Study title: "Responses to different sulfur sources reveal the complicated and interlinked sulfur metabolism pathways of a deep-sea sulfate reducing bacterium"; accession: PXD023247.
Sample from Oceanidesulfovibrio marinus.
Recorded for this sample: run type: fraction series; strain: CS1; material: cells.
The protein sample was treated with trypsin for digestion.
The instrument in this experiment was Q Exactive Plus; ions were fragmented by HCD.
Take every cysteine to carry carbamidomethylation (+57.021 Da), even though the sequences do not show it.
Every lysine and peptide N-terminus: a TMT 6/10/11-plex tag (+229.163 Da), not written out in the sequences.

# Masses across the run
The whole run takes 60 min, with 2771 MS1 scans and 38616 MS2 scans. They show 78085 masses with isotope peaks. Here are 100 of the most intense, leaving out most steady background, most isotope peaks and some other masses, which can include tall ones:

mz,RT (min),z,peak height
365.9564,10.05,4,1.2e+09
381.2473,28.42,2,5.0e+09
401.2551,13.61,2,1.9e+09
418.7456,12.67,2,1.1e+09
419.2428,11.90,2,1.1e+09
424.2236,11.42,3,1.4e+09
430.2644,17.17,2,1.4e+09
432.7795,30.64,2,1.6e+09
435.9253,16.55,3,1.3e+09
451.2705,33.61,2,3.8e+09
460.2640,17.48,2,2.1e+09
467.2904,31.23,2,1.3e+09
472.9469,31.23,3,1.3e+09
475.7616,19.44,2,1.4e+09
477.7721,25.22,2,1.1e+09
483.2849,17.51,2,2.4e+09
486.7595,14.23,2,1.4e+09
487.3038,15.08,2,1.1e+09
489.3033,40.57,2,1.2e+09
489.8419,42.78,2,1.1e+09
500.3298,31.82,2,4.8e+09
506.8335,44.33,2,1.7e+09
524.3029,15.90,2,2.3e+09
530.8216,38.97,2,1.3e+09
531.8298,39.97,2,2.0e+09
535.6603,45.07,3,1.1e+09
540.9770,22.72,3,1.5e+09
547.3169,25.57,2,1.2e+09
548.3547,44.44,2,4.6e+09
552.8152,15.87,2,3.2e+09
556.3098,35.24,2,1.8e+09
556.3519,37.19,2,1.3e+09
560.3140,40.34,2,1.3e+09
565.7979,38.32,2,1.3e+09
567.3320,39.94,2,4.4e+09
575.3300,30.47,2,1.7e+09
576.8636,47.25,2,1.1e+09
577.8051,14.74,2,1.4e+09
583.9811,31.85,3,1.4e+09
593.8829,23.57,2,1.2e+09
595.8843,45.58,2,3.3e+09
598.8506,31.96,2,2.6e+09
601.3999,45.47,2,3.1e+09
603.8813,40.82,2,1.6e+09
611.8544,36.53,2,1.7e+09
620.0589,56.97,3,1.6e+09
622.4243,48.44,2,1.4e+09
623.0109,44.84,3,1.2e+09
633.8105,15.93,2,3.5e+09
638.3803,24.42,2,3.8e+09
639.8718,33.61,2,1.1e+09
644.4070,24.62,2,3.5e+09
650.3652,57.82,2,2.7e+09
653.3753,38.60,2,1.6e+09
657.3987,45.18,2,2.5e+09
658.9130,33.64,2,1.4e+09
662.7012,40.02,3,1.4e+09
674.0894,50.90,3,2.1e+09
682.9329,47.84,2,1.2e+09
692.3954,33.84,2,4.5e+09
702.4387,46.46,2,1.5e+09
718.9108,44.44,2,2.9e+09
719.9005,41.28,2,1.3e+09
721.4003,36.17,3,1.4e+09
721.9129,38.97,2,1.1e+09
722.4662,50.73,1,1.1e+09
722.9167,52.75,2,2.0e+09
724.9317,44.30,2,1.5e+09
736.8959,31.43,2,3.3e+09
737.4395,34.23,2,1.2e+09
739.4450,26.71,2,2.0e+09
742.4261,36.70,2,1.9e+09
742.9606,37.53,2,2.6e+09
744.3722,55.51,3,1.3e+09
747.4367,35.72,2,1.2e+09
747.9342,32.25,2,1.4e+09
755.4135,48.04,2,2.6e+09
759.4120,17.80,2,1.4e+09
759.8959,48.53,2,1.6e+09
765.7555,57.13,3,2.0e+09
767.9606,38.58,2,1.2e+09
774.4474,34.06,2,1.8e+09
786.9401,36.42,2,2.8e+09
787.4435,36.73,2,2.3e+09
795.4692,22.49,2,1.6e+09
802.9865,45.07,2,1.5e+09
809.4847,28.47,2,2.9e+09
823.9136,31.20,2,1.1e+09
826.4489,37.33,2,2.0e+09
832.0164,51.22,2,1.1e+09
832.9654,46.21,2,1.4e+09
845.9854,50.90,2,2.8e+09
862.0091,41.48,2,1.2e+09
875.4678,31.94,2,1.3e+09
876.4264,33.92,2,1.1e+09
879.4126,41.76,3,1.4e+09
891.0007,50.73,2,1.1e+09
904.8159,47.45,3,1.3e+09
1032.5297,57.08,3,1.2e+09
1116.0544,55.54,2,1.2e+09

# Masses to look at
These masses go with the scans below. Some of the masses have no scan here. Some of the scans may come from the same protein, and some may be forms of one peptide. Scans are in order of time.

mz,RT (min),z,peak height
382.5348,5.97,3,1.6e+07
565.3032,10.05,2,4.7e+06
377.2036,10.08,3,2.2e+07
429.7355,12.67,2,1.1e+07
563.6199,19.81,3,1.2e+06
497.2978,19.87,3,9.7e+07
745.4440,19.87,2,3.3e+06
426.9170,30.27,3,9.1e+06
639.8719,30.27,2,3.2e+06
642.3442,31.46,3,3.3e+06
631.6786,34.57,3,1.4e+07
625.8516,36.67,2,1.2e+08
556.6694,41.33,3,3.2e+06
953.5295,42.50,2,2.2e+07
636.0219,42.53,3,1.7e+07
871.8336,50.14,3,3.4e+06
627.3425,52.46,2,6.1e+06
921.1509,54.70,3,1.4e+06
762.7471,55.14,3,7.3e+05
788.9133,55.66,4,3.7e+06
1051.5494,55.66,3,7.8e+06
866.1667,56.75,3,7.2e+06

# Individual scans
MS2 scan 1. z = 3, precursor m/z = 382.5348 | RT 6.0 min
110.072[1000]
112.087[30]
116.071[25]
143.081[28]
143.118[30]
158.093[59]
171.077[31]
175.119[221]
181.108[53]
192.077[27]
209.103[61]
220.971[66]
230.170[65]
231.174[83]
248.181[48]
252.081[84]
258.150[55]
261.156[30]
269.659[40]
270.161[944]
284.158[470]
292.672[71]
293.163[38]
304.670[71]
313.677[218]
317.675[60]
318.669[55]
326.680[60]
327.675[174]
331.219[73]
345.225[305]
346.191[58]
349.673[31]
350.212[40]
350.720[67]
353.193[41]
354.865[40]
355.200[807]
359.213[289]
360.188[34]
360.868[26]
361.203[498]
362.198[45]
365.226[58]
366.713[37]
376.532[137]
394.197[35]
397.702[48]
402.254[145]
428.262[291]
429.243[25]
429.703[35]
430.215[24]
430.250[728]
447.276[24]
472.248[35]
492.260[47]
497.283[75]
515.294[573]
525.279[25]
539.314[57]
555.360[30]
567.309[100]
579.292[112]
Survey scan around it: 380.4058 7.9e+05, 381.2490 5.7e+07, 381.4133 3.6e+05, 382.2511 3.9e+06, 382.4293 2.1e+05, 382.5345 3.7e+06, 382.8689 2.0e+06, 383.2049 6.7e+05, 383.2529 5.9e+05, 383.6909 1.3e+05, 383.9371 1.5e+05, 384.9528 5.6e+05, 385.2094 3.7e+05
Marked peaks:
  175.119 y1 +R
  345.225 y3 +GI
  492.260 y4 +M(ox)
  579.292 y5 +S
  394.197 y7++ +AH
  359.213 b1 +E
  430.250 b2 +A
  567.309 b3 +H
  284.158 b3++
  327.675 b4++ +S
  429.703 b6++ +M(ox)G
  158.093 y1-NH3
  428.262 y4-CH4SO
  515.294 y5-CH4SO
  349.673 y6-H2O++
  362.198 y7-CH4SO++
  318.669 b4-H2O++
  331.219 a1
  402.254 a2
  539.314 a3
  361.203 p-CH4SO+++
  376.532 p-H2O+++
  181.108 int(AH-CO)
  209.103 int(AH)
  110.072 imm. H
  112.087 imm. R-NH3
  230.170 whole tag
Likeliest peptide: EAHSM(ox)GIR - secure, 99%

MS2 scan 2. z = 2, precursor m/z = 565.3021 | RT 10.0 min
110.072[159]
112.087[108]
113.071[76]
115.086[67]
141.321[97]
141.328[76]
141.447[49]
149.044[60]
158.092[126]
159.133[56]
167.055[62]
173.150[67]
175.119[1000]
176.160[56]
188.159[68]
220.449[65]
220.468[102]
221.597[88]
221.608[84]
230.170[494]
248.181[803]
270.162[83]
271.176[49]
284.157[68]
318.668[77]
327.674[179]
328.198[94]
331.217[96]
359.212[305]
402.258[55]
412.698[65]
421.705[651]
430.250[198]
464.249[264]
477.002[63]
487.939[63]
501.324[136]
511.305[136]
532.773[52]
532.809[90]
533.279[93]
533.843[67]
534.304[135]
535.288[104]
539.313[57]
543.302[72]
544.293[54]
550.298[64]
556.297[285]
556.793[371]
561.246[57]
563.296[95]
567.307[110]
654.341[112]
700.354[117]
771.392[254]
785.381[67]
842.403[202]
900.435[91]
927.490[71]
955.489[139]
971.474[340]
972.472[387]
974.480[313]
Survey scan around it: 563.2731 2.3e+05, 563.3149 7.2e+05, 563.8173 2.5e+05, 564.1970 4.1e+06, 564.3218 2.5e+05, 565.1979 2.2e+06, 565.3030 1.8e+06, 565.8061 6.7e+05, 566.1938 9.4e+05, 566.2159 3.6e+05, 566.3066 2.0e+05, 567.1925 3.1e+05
Compared with scan 1, the neutral mass is about 15.99 Da lighter. Recurring here: that scan's b1, b2, b3, b4++ and y1. Moved by the same mass, divided by the ion's charge: scan 1's b6++ to 421.705, y5 to 563.296.
Marked peaks:
  175.119 y1 +R
  563.296 y5
  700.354 y6 +H
  771.392 y7 +A
  359.212 b1 +E
  430.250 b2 +A
  567.307 b3 +H
  654.341 b4 +S
  327.674 b4++
  785.381 b5 +M
  842.403 b6 +G
  421.705 b6++
  955.489 b7 +I
  158.092 y1-NH3
  271.176 y2-NH3
  328.198 y3-NH3
  318.668 b4-H2O++
  412.698 b6-H2O++
  331.217 a1
  402.258 a2
  539.313 a3
  927.490 a7
  556.297 p-H2O++
  556.793 p-NH3++
  110.072 imm. H
  112.087 imm. R-NH3
  230.170 whole tag
Likeliest peptide: EAHSMGIR - secure, 99%

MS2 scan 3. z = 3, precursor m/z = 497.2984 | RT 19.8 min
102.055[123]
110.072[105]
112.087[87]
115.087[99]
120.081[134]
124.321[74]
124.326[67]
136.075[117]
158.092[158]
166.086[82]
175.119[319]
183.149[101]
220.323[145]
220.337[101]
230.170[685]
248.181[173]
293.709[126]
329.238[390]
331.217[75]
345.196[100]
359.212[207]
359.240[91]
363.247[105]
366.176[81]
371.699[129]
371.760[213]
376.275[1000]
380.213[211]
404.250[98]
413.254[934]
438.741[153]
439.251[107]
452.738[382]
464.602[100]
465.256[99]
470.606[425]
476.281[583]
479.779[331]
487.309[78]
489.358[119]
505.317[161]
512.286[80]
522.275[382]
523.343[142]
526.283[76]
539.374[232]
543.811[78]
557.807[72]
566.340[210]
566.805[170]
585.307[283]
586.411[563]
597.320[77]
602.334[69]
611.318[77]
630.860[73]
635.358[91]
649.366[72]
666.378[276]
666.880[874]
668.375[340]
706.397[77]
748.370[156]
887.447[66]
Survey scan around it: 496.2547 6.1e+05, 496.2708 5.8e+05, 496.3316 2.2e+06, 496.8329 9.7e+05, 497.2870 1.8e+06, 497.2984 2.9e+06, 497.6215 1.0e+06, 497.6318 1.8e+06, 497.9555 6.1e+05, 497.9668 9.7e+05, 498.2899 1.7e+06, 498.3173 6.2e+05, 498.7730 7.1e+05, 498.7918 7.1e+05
Marked peaks:
  376.275 y1 +K
  489.358 y2 +I
  586.411 y3 +P
  293.709 y3++
  371.760 y4++ +R
  566.340 y7++ +YPE
  359.212 b1 +E
  522.275 b2 +Y
  748.370 b4 +PE
  452.738 b5++ +R
  557.807 b7++ +PI
  363.247 y4-NH3++
  887.447 b5-NH3
  331.217 a1
  102.055 imm. E
  112.087 imm. R-NH3
  136.075 imm. Y
  230.170 whole tag
Likeliest peptide: EYPERPIK - secure, 99%

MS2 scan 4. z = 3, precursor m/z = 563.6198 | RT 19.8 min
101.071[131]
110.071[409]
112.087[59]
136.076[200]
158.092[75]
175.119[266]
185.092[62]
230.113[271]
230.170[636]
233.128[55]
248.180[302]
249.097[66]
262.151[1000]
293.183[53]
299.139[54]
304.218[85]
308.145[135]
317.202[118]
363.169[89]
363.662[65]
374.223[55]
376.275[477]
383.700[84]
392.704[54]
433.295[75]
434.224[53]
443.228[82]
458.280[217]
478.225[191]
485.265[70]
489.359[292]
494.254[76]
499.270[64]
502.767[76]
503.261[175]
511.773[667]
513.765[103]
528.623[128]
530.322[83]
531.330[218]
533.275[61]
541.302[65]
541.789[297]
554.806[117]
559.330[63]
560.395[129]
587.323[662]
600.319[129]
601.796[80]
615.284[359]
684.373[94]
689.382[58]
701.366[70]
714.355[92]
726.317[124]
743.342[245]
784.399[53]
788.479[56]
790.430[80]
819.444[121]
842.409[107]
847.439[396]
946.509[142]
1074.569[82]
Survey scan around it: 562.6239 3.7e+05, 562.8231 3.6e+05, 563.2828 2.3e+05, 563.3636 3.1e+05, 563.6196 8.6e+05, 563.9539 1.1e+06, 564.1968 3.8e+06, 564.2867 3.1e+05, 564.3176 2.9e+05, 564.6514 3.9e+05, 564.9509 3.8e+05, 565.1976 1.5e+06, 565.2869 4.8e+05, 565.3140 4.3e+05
Marked peaks:
  175.119 y1 +R
  262.151 y2 +S
  478.225 y4 +TD
  615.284 y5 +H
  308.145 y5++
  743.342 y6 +Q
  842.409 y7 +V
  458.280 b2 +LD
  587.323 b3 +E
  684.373 b4 +P
  847.439 b5 +Y
  946.509 b6 +V
  1074.569 b7 +Q
  714.355 b10++ +HTD
  158.092 y1-NH3
  299.139 y5-H2O++
  726.317 y6-NH3
  363.169 y6-H2O++
  363.662 y6-NH3++
  559.330 a3
  819.444 a5
  101.071 imm. Q
  110.071 imm. H
  112.087 imm. R-NH3
  136.076 imm. Y
  230.170 whole tag
Likeliest peptide: LDEPYVQHTDSR - secure, 99%

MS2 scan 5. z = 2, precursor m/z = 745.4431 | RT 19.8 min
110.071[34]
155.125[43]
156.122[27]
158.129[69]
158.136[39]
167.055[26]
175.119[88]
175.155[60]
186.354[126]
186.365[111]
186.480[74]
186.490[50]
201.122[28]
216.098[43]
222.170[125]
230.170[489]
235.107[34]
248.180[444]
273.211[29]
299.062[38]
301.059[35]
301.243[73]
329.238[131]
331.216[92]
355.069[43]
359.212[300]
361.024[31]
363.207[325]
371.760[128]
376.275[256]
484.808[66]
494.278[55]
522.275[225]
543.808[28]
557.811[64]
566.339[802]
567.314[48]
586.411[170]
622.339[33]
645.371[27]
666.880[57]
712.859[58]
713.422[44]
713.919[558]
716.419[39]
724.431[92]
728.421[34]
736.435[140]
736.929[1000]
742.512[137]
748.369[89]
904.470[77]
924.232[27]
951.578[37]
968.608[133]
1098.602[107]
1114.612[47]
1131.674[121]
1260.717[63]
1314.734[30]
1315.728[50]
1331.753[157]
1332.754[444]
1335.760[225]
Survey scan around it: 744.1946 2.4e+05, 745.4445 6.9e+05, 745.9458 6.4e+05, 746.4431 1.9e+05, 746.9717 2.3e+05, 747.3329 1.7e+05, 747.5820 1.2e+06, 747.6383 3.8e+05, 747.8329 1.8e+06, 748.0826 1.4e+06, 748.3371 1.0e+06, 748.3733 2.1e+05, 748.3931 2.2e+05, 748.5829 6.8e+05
Same neutral mass as scan 3, in a different charge state and at about the same time. The peaks in common include that scan's b1, b2, b4, b7++, y1, y3, y4++ and y7++.
Marked peaks:
  376.275 y1 +K
  586.411 y3 +PI
  742.512 y4 +R
  371.760 y4++
  968.608 y6 +PE
  484.808 y6++
  1131.674 y7 +Y
  566.339 y7++
  359.212 b1 +E
  522.275 b2 +Y
  748.369 b4 +PE
  904.470 b5 +R
  1114.612 b7 +PI
  557.811 b7++
  951.578 y6-NH3
  331.216 a1
  494.278 a2
  736.435 p-H2O++
  736.929 p-NH3++
  230.170 whole tag
Likeliest peptide: EYPERPIK - probable, 90%

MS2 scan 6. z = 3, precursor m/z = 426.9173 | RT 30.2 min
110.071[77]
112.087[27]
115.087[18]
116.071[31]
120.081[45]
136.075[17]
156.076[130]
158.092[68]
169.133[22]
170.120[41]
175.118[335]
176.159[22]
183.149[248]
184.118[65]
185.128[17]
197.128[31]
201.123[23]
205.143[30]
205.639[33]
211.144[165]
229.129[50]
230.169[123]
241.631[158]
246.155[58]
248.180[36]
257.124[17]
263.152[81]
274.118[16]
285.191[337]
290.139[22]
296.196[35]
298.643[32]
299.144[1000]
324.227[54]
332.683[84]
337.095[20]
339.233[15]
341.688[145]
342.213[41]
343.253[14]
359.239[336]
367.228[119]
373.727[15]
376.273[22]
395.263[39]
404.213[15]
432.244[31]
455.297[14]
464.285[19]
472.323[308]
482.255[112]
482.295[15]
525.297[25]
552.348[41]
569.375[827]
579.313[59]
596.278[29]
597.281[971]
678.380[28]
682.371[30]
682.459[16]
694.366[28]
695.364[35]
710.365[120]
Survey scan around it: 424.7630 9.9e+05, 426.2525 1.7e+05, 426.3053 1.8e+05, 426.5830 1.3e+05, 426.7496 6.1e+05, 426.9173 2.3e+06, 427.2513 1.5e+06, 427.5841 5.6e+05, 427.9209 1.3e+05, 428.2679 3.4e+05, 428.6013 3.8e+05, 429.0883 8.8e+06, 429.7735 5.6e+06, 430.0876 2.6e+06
Marked peaks:
  175.118 y1 +R
  246.155 y2 +A
  359.239 y3 +L
  472.323 y4 +L
  569.375 y5 +P
  285.191 y5++
  682.459 y6 +I
  367.228 b1 +H
  184.118 b1++
  482.255 b2 +D
  241.631 b2++
  597.281 b3 +D
  299.144 b3++
  710.365 b4 +I
  404.213 b5++ +P
  158.092 y1-NH3
  229.129 y2-NH3
  342.213 y3-NH3
  455.297 y4-NH3
  552.348 y5-NH3
  290.139 b3-H2O++
  339.233 a1
  682.371 a4
  183.149 int(IP-CO)
  185.128 int(LA)
  211.144 int(IP)
  324.227 int(IPL)
  395.263 int(PLLA)
  110.071 imm. H
  112.087 imm. R-NH3
  230.169 whole tag
Likeliest peptide: HDDIPLLAR - secure, 99%

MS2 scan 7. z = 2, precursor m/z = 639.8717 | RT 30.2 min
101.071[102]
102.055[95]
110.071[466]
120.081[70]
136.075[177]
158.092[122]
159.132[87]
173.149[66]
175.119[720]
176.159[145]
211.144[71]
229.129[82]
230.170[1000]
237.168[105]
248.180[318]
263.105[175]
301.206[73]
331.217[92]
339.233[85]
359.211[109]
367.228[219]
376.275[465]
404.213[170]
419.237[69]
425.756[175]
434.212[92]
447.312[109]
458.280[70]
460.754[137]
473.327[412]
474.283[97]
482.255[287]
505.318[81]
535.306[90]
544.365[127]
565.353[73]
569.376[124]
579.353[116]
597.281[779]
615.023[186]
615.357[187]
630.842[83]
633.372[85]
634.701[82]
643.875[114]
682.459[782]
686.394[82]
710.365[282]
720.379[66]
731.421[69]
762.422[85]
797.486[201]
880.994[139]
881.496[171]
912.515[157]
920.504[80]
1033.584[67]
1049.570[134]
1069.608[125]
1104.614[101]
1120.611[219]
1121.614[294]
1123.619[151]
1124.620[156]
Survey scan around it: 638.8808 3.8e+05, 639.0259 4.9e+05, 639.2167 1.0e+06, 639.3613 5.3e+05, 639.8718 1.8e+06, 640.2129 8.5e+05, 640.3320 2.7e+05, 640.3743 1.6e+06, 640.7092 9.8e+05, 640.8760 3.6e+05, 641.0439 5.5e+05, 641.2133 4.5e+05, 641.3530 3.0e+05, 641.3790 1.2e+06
The same neutral mass as scan 6, at another charge and at about the same time. Shared peaks include that scan's b1, b2, b3, b4, b5++, y1, y5 and y6.
Marked peaks:
  175.119 y1 +R
  569.376 y5
  682.459 y6 +I
  797.486 y7 +D
  912.515 y8 +D
  367.228 b1 +H
  482.255 b2 +D
  597.281 b3 +D
  710.365 b4 +I
  404.213 b5++ +P
  920.504 b6 +L
  460.754 b6++
  1033.584 b7 +L
  1104.614 b8 +A
  158.092 y1-NH3
  229.129 y2-NH3
  339.233 a1
  211.144 int(IP)
  110.071 imm. H
  230.170 whole tag
Likeliest peptide: HDDIPLLAR - secure, 99%

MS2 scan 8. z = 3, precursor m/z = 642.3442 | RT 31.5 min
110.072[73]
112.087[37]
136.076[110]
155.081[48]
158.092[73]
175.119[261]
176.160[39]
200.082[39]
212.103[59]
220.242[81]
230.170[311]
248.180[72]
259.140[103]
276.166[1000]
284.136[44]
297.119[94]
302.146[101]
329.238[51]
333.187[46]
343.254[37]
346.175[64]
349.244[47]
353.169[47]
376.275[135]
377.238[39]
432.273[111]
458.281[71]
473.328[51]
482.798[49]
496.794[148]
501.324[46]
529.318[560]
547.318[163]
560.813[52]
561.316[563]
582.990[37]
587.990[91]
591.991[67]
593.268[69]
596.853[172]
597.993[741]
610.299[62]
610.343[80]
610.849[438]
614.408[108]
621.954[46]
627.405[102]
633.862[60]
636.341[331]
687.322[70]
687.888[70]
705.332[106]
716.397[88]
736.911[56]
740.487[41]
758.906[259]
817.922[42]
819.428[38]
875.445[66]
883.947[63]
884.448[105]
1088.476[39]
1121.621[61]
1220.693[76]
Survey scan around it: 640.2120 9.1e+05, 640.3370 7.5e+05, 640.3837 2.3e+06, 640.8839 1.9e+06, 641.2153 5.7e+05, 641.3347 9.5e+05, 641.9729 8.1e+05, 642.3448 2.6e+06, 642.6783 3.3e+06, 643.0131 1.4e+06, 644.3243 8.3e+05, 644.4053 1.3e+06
Marked peaks: no assignments
Likeliest peptide: no confident match

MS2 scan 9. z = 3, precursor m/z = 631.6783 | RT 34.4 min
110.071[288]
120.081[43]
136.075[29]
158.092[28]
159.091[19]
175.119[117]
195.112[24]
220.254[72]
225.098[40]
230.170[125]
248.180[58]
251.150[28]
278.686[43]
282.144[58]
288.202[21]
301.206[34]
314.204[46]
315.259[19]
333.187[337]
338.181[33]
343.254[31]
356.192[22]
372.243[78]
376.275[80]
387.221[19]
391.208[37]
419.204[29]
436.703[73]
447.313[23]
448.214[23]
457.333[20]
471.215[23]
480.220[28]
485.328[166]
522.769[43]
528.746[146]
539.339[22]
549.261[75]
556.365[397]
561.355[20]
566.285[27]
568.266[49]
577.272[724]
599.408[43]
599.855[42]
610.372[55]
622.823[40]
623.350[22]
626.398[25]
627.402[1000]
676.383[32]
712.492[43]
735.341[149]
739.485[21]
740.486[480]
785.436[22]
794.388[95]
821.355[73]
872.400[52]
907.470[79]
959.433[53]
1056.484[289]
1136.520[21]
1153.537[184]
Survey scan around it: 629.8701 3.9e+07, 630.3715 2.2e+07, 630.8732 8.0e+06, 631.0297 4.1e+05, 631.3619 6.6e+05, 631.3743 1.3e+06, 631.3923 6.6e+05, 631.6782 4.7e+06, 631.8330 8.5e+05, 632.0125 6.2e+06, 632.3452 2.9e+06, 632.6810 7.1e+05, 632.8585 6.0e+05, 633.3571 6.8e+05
Marked peaks:
  175.119 y1 +R
  333.187 y3 +GT
  448.214 y4 +D
  549.261 y5 +T
  735.341 y6 +W
  872.400 y7 +H
  436.703 y7++
  959.433 y8 +S
  480.220 y8++
  1056.484 y9 +P
  528.746 y9++
  1153.537 y10 +P
  577.272 y10++
  301.206 b1 +A
  372.243 b2 +A
  485.328 b3 +I
  556.365 b4 +A
  627.402 b5 +A
  740.486 b6 +L
  158.092 y1-NH3
  471.215 y8-H2O++
  1136.520 y10-NH3
  568.266 y10-H2O++
  457.333 a3
  599.408 a5
  712.492 a6
  195.112 int(PP)
  225.098 int(SH)
  282.144 int(PPS)
  419.204 int(PPSH)
  110.071 imm. H
  159.091 imm. W
  230.170 whole tag
Likeliest peptide: AAIAALPPSHWTDGTR - secure, 99%

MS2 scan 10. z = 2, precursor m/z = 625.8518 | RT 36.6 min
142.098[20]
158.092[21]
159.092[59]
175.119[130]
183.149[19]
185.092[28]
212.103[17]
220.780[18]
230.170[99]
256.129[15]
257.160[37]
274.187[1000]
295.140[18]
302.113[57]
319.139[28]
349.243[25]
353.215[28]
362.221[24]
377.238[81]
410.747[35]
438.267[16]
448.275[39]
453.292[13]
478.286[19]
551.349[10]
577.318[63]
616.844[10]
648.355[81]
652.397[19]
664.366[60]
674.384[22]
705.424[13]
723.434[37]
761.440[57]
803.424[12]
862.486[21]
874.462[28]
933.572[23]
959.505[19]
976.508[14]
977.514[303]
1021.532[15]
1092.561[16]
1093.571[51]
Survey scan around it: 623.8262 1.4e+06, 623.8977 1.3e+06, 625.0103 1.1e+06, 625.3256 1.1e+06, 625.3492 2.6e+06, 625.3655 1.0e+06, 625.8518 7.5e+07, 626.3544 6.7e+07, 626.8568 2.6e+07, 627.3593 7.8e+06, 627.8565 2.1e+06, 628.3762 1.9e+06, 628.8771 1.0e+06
Marked peaks:
  175.119 y1 +R
  274.187 y2 +V
  674.384 y6
  803.424 y7 +E
  874.462 y8 +A
  377.238 b1 +F
  448.275 b2 +A
  577.318 b3 +E
  648.355 b4 +A
  761.440 b5 +L
  862.486 b6 +T
  977.514 b7 +D
  158.092 y1-NH3
  257.160 y2-NH3
  959.505 b7-H2O
  349.243 a1
  616.844 p-H2O++
  230.170 whole tag
Likeliest peptide: FAEALTDVR - secure, 99%

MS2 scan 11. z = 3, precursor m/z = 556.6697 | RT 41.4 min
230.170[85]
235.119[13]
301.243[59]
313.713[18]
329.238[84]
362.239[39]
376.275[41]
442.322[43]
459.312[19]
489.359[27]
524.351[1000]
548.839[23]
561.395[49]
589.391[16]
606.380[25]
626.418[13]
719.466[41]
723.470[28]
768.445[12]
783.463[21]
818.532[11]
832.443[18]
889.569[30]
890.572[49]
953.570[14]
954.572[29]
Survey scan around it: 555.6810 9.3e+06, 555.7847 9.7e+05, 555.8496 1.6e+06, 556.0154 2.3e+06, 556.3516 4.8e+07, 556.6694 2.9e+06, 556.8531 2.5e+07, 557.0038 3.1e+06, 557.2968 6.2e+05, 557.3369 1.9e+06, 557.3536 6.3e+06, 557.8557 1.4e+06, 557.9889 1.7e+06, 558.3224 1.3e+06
Marked peaks:
  376.275 y1 +K
  489.359 y2 +I
  626.418 y3 +H
  313.713 y3++
  723.470 y4 +P
  362.239 y4++
  832.443 b5
  768.445 b5-CH4SO
  230.170 whole tag
Likeliest peptide: LM(ox)LDNIPHIK - probable, 90%

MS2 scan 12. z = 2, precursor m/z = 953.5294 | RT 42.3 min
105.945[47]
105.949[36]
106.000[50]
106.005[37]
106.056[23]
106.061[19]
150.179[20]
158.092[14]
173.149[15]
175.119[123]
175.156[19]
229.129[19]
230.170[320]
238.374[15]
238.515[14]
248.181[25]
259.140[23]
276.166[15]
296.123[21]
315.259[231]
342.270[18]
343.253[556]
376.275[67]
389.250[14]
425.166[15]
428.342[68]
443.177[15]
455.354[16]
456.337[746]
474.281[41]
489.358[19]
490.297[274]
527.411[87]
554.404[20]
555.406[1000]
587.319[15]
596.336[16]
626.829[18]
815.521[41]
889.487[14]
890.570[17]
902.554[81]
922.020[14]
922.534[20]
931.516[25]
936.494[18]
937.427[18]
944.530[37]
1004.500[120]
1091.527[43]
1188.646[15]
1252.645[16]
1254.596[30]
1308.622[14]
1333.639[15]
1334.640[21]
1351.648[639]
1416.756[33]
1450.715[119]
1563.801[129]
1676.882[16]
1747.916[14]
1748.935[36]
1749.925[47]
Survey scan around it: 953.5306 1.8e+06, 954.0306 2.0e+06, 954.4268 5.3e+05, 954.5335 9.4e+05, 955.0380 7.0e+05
Marked peaks:
  175.119 y1 +R
  276.166 y2 +T
  389.250 y3 +L
  490.297 y4 +T
  1004.500 y10
  1091.527 y11 +S
  1254.596 y12 +Y
  1351.648 y13 +P
  1450.715 y14 +V
  1563.801 y15 +I
  343.253 b1 +I
  456.337 b2 +I
  555.406 b3 +V
  815.521 b5 +PY
  902.554 b6 +S
  1416.756 b12
  158.092 y1-NH3
  259.140 y2-NH3
  587.319 y5-H2O
  1333.639 y13-H2O
  315.259 a1
  428.342 a2
  527.411 a3
  944.530 p-H2O++
  230.170 whole tag
  1334.640 y13-H2O iso1
Likeliest peptide: IIVPYSPGGTSDTLTR - secure, 99%

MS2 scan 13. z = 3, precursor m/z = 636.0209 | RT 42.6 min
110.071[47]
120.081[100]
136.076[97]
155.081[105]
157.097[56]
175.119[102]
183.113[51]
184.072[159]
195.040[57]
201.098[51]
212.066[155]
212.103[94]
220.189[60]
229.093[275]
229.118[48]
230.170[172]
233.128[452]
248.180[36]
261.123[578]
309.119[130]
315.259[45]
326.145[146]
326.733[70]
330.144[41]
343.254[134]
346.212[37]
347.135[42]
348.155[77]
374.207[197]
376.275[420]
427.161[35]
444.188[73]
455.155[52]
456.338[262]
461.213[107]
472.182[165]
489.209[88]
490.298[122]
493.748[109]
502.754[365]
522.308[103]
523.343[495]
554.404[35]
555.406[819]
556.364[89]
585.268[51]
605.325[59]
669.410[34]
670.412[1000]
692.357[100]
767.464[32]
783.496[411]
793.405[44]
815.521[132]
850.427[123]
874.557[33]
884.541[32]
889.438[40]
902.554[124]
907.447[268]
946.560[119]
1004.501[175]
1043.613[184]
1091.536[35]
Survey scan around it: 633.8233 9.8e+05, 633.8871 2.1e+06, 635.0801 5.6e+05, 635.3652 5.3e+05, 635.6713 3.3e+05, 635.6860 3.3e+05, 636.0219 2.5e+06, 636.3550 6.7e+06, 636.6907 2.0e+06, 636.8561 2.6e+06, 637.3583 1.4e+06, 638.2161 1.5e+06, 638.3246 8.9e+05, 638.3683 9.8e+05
The same neutral mass as scan 12, at another charge and at about the same time. Shared peaks include scan 12's b2, b3, b5, b6, y1, y4, y10 and y11.
Marked peaks:
  175.119 y1 +R
  490.298 y4 +TLT
  605.325 y5 +D
  692.357 y6 +S
  793.405 y7 +T
  850.427 y8 +G
  907.447 y9 +G
  1004.501 y10 +P
  502.754 y10++
  1091.536 y11 +S
  343.254 b1 +I
  456.338 b2 +I
  555.406 b3 +V
  815.521 b5 +PY
  902.554 b6 +S
  889.438 y9-H2O
  493.748 y10-H2O++
  884.541 b6-H2O
  315.259 a1
  874.557 a6
  212.103 int(PGG)
  330.144 int(PYS-H2O)
  348.155 int(PYS)
  136.076 imm. Y
  230.170 whole tag
Likeliest peptide: IIVPYSPGGTSDTLTR - secure, 99%

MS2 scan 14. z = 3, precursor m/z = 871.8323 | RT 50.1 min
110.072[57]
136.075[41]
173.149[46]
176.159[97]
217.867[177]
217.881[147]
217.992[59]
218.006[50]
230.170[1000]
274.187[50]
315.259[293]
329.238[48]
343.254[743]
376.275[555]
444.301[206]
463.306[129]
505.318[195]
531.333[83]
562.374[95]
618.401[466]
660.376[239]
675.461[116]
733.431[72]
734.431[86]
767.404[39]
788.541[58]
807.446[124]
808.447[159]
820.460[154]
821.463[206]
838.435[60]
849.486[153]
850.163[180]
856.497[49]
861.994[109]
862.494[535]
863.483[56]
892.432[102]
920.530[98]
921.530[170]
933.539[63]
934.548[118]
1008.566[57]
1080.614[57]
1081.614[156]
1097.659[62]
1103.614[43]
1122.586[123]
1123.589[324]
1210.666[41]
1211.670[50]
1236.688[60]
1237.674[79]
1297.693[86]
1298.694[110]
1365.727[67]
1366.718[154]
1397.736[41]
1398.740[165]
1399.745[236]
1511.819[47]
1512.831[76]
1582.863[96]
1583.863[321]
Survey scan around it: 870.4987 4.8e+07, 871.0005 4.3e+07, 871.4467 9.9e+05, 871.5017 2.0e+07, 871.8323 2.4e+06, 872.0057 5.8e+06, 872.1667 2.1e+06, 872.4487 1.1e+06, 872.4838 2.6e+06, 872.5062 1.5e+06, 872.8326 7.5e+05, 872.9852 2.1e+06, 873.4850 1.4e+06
Marked peaks:
  376.275 y1 +K
  463.306 y2 +S
  562.374 y3 +V
  675.461 y4 +L
  788.541 y5 +L
  1097.659 y8 +GDH
  343.254 b1 +I
  1080.614 y8-NH3
  315.259 a1
  850.163 p-CH4SO+++
  110.072 imm. H
  230.170 whole tag
  1081.614 y8-NH3 iso1
Likeliest peptide: IPSGSM(ox)LETLQIGDHLLVSK via the M+1 peak - probable, 90%

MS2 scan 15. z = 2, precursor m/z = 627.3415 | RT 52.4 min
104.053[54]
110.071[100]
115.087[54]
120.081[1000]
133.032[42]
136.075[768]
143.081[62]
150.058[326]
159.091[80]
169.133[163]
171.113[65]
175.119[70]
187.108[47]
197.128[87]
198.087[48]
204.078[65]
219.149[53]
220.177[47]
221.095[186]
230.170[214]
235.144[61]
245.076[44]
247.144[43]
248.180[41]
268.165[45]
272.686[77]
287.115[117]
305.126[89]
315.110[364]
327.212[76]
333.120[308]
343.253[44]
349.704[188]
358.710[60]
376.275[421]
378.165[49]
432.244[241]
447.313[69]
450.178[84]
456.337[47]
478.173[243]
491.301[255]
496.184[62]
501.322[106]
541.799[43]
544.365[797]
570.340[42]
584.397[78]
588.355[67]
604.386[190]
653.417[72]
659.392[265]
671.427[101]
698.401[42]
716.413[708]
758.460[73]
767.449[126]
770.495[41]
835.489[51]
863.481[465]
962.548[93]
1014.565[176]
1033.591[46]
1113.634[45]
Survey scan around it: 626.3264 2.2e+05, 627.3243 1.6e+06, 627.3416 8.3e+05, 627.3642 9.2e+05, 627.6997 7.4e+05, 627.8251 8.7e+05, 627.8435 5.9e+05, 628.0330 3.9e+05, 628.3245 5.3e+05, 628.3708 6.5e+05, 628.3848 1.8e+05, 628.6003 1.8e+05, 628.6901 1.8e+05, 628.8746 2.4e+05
Marked peaks:
  150.058 y1 +M
  221.095 y2 +A
  501.322 b3 +GTL
  588.355 b4 +S
  716.413 b5 +Q
  863.481 b6 +F
  962.548 b7 +V
  1033.591 b8 +A
  570.340 b4-H2O
  698.401 b5-H2O
  835.489 a6
  104.053 imm. M
  120.081 imm. F
  230.170 whole tag
Likeliest peptide: GTLSQFVAAM - secure, 99%

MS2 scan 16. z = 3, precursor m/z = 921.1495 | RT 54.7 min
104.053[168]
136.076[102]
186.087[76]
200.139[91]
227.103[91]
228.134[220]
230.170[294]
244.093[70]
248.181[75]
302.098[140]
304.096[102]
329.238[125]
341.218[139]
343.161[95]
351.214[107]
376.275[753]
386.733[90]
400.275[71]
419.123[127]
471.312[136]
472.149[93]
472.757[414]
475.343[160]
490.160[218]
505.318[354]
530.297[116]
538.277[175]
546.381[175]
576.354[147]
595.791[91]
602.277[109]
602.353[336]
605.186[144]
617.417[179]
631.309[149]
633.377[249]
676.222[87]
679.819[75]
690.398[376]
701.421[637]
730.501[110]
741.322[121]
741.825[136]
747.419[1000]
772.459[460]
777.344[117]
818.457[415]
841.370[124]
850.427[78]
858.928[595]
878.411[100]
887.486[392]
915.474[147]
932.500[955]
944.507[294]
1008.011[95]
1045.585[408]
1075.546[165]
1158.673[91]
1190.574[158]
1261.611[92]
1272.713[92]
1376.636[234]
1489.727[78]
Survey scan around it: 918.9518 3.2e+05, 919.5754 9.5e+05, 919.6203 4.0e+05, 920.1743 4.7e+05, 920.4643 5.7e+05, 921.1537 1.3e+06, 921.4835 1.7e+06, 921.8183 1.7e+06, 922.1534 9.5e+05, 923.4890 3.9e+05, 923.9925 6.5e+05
Marked peaks:
  376.275 y1 +K
  505.318 y2 +E
  576.354 y3 +A
  633.377 y4 +G
  690.398 y5 +G
  747.419 y6 +G
  818.457 y7 +A
  932.500 y8 +N
  1045.585 y9 +I
  1158.673 y10 +L
  1272.713 y11 +N
  329.238 b1 +V
  400.275 b2 +A
  471.312 b3 +A
  602.353 b4 +M
  701.421 b5 +V
  772.459 b6 +A
  887.486 b7 +D
  944.507 b8 +G
  1075.546 b9 +M
  1190.574 b10 +D
  1261.611 b11 +A
  1376.636 b12 +D
  1489.727 b13 +L
  915.474 p-NH3+++
  186.087 int(NA)
  200.139 int(LN-CO)
  228.134 int(LN)
  244.093 int(ADG)
  302.098 int(DAD)
  304.096 int(DGM)
  341.218 int(LNL)
  343.161 int(DLN)
  419.123 int(DGMD)
  104.053 imm. M
  230.170 whole tag
Likeliest peptide: VAAMVADGMDADLNLINAGGGAEK - secure, 99%

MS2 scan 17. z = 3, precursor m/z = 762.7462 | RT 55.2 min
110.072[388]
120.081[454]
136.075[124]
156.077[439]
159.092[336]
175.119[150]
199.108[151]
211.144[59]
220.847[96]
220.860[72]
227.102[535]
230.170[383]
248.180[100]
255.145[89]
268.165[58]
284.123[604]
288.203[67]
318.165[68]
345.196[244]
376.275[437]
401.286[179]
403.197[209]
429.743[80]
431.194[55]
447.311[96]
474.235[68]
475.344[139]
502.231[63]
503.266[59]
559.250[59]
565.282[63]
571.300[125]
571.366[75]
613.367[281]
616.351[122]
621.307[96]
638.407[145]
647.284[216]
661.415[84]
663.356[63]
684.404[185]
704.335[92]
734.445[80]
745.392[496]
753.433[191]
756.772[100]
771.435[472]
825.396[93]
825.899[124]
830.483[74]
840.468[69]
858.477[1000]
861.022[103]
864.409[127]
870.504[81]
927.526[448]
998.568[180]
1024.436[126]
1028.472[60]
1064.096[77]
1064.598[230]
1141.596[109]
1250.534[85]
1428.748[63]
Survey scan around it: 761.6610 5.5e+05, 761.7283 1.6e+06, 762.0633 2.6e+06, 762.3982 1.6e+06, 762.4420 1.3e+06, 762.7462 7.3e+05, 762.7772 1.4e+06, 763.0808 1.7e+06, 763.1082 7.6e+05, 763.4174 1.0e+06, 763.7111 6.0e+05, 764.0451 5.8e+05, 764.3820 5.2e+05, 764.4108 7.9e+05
Marked peaks:
  175.119 y1 +R
  288.203 y2 +L
  401.286 y3 +I
  613.367 y5 +PD
  684.404 y6 +A
  771.435 y7 +S
  870.504 y8 +V
  927.526 y9 +G
  998.568 y10 +A
  1428.748 y14
  345.196 b1 +N(deam)
  503.266 b3 +SA
  616.351 b4 +L
  745.392 b5 +E
  858.477 b6 +L
  1141.596 b9 +PEG
  840.468 b6-H2O
  830.483 a6
  199.108 int(PE-CO)
  211.144 int(LP)
  227.102 int(PE)
  284.123 int(PEG)
  431.194 int(PEGF)
  502.231 int(PEGFA)
  559.250 int(PEGFAG)
  120.081 imm. F
  230.170 whole tag
Likeliest peptide: N(deam)SALELPEGFAGVSAPDILR - secure, 99%

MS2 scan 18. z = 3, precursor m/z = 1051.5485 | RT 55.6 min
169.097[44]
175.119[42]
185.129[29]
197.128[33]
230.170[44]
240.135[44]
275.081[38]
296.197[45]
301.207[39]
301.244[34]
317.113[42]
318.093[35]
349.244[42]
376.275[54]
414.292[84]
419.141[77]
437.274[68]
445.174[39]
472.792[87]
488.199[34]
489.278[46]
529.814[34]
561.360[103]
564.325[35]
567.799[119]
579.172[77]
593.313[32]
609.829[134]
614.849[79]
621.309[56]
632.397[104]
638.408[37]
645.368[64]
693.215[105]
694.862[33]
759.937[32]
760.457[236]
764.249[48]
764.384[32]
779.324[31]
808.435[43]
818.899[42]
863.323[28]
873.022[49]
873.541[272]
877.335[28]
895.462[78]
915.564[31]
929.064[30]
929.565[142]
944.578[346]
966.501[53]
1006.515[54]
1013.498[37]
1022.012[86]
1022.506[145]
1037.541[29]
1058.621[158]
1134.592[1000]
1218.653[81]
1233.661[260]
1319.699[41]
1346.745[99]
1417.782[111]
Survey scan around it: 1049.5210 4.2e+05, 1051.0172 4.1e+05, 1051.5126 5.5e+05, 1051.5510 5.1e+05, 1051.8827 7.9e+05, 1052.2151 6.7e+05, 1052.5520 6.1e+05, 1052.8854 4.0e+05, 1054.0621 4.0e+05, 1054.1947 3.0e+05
Marked peaks:
  175.119 y1 +R
  489.278 y5
  645.368 y7 +GV
  808.435 y8 +Y
  895.462 y9 +S
  966.501 y10 +A
  1037.541 y11 +A
  1134.592 y12 +P
  567.799 y12++
  1233.661 y13 +V
  1346.745 y14 +I
  1417.782 y15 +A
  301.207 b1 +A
  414.292 b2 +L
  561.360 b3 +F
  632.397 b4 +A
  760.457 b5 +Q
  873.541 b6 +L
  944.578 b7 +A
  1058.621 b8 +N
  1218.653 b9 +C
  1319.699 b10 +T
  169.097 int(PA)
  185.129 int(LA)
  197.128 int(VP)
  240.135 int(PAA)
  275.081 int(NC)
  318.093 int(SDD)
  419.141 int(TSDD)
  230.170 whole tag
Likeliest peptide: ALFAQLANCTSDDVAIVPAASYGVATAAR - secure, 99%

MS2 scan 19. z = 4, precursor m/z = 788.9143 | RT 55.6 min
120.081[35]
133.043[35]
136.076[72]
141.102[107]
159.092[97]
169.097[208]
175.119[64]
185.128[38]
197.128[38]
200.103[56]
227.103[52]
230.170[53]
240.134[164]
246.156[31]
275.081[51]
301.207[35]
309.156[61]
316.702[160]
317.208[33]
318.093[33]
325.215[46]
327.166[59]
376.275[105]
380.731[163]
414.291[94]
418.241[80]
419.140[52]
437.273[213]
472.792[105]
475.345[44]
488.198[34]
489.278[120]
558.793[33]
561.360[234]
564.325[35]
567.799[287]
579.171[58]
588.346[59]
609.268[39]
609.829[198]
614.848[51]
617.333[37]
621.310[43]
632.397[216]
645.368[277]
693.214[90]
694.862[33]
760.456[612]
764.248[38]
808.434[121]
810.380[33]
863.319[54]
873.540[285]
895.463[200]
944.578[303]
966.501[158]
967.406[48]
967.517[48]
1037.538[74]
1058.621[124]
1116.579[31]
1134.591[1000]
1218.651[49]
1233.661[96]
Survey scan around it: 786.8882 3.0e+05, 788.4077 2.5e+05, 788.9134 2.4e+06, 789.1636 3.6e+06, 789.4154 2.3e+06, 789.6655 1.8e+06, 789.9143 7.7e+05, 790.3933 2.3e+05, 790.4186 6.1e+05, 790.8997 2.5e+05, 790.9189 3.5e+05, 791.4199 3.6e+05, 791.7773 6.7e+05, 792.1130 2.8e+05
The same neutral mass as scan 18, at another charge and at about the same time. The peaks in common include scan 18's y7, y8, y9, y10, y11, y12, y12++ and y13.
Marked peaks:
  175.119 y1 +R
  246.156 y2 +A
  418.241 y4 +TA
  489.278 y5 +A
  588.346 y6 +V
  645.368 y7 +G
  808.434 y8 +Y
  895.463 y9 +S
  966.501 y10 +A
  1037.538 y11 +A
  1134.591 y12 +P
  567.799 y12++
  1233.661 y13 +V
  617.333 y13++
  301.207 b1 +A
  414.291 b2 +L
  561.360 b3 +F
  632.397 b4 +A
  760.456 b5 +Q
  873.540 b6 +L
  944.578 b7 +A
  1058.621 b8 +N
  1218.651 b9 +C
  1116.579 y12-H2O
  558.793 y12-H2O++
  141.102 int(PA-CO)
  169.097 int(PA)
  185.128 int(LA)
  197.128 int(VP)
  200.103 int(AQ)
  240.134 int(PAA)
  275.081 int(NC)
  318.093 int(SDD)
  327.166 int(PAAS)
  419.140 int(TSDD)
  120.081 imm. F
  133.043 imm. C(cam)
  136.076 imm. Y
  230.170 whole tag
Likeliest peptide: ALFAQLANCTSDDVAIVPAASYGVATAAR - secure, 99%

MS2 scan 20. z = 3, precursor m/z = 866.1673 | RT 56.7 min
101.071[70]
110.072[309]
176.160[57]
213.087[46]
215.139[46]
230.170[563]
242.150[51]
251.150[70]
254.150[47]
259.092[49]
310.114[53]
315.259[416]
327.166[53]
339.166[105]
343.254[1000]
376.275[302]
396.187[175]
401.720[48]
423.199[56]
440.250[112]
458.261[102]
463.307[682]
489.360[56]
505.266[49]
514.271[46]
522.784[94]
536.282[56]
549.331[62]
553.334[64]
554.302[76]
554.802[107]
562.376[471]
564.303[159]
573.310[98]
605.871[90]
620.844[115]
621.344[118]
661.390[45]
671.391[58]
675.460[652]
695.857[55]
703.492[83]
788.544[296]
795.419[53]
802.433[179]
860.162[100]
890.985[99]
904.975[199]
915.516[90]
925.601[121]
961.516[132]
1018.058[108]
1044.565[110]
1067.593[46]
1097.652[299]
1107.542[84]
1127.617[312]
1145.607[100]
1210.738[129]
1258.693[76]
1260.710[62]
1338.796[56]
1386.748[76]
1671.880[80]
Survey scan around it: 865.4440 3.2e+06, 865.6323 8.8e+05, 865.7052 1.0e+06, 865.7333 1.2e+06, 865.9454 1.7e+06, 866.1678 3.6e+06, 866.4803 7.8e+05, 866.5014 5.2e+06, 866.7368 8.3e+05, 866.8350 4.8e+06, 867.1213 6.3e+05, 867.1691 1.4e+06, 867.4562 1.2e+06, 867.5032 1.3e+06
Marked peaks:
  376.275 y1 +K
  463.307 y2 +S
  562.376 y3 +V
  675.460 y4 +L
  788.544 y5 +L
  925.601 y6 +H
  1097.652 y8 +GD
  549.331 y8++
  1210.738 y9 +I
  605.871 y9++
  1338.796 y10 +Q
  1127.617 y19++
  343.254 b1 +I
  671.391 b5
  802.433 b6 +M
  915.516 b7 +L
  1044.565 b8 +E
  1145.607 b9 +T
  1258.693 b10 +L
  1386.748 b11 +Q
  1671.880 b14 +IGD
  904.975 b15++ +H
  961.516 b16++ +L
  1018.058 b17++ +L
  1067.593 b18++ +V
  661.390 y10-NH3++
  315.259 a1
  860.162 p-H2O+++
  215.139 int(TL)
  242.150 int(LQ)
  251.150 int(HL)
  310.114 int(GDH)
  423.199 int(IGDH)
  101.071 imm. Q
  110.072 imm. H
  230.170 whole tag
Likeliest peptide: IPSGSMLETLQIGDHLLVSK - secure, 99%

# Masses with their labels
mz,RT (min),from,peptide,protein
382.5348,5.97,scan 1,EAHSM(ox)GIR,mqnE
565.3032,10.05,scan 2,EAHSMGIR,mqnE
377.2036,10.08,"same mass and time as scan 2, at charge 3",EAHSMGIR,mqnE
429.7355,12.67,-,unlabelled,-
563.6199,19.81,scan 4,LDEPYVQHTDSR,lepB
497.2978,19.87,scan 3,EYPERPIK,Tripartite tricarboxylate transporter substrate binding protein (A0A6P1ZAL9)
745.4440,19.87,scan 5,EYPERPIK,Tripartite tricarboxylate transporter substrate binding protein (A0A6P1ZAL9)
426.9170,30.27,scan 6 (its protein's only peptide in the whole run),HDDIPLLAR,DNA-binding transcriptional regulator NtrC (A0ABX6NGC6) (rests on one peptide)
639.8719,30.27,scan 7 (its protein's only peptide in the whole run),HDDIPLLAR,DNA-binding transcriptional regulator NtrC (A0ABX6NGC6) (rests on one peptide)
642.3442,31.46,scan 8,unlabelled,-
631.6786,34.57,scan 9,AAIAALPPSHWTDGTR,Aminotransferase class V-fold PLP-dependent enzyme (A0ABX6NCW0)
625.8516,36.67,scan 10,FAEALTDVR,Tripartite tricarboxylate transporter substrate binding protein (A0A6P1ZAL9)
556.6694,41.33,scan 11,LM(ox)LDNIPHIK,mqnE
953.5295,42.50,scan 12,IIVPYSPGGTSDTLTR,Tripartite tricarboxylate transporter substrate binding protein (A0A6P1ZAL9)
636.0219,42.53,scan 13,IIVPYSPGGTSDTLTR,Tripartite tricarboxylate transporter substrate binding protein (A0A6P1ZAL9)
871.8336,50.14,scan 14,IPSGSM(ox)LETLQIGDHLLVSK via the M+1 peak,lepB
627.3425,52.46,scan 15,GTLSQFVAAM,Tripartite tricarboxylate transporter substrate binding protein (A0A6P1ZAL9)
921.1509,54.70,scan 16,VAAMVADGMDADLNLINAGGGAEK,Tripartite tricarboxylate transporter substrate binding protein (A0A6P1ZAL9)
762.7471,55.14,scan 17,N(deam)SALELPEGFAGVSAPDILR,mqnE
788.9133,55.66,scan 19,ALFAQLANCTSDDVAIVPAASYGVATAAR,Aminotransferase class V-fold PLP-dependent enzyme (A0ABX6NCW0)
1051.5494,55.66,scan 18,ALFAQLANCTSDDVAIVPAASYGVATAAR,Aminotransferase class V-fold PLP-dependent enzyme (A0ABX6NCW0)
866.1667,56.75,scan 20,IPSGSMLETLQIGDHLLVSK,lepB

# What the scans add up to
- Scans 1, 2, 11 and 17: 3 peptides of Aminodeoxyfutalosine synthase (mqnE, A0ABX6NH75). These scans cover residues 208-215, 260-279 and 286-295 of its 374 residues.
- Scans 3, 5, 10, 12, 13, 15 and 16: 5 peptides of Tripartite tricarboxylate transporter substrate binding protein (DQK91_20505, A0A6P1ZAL9). These scans cover residues 28-51, 160-189 and 298-306 of its 318 residues.
- Scans 4, 14 and 20: 2 peptides of Signal peptidase I (lepB, A0A6P1ZBY3). These scans cover residues 36-55 and 119-130 of its 200 residues.
- Scans 9, 18 and 19: 2 peptides of Aminotransferase class V-fold PLP-dependent enzyme (E8L03_05580, A0ABX6NCW0). These scans cover residues 61-89 and 149-164 of its 381 residues.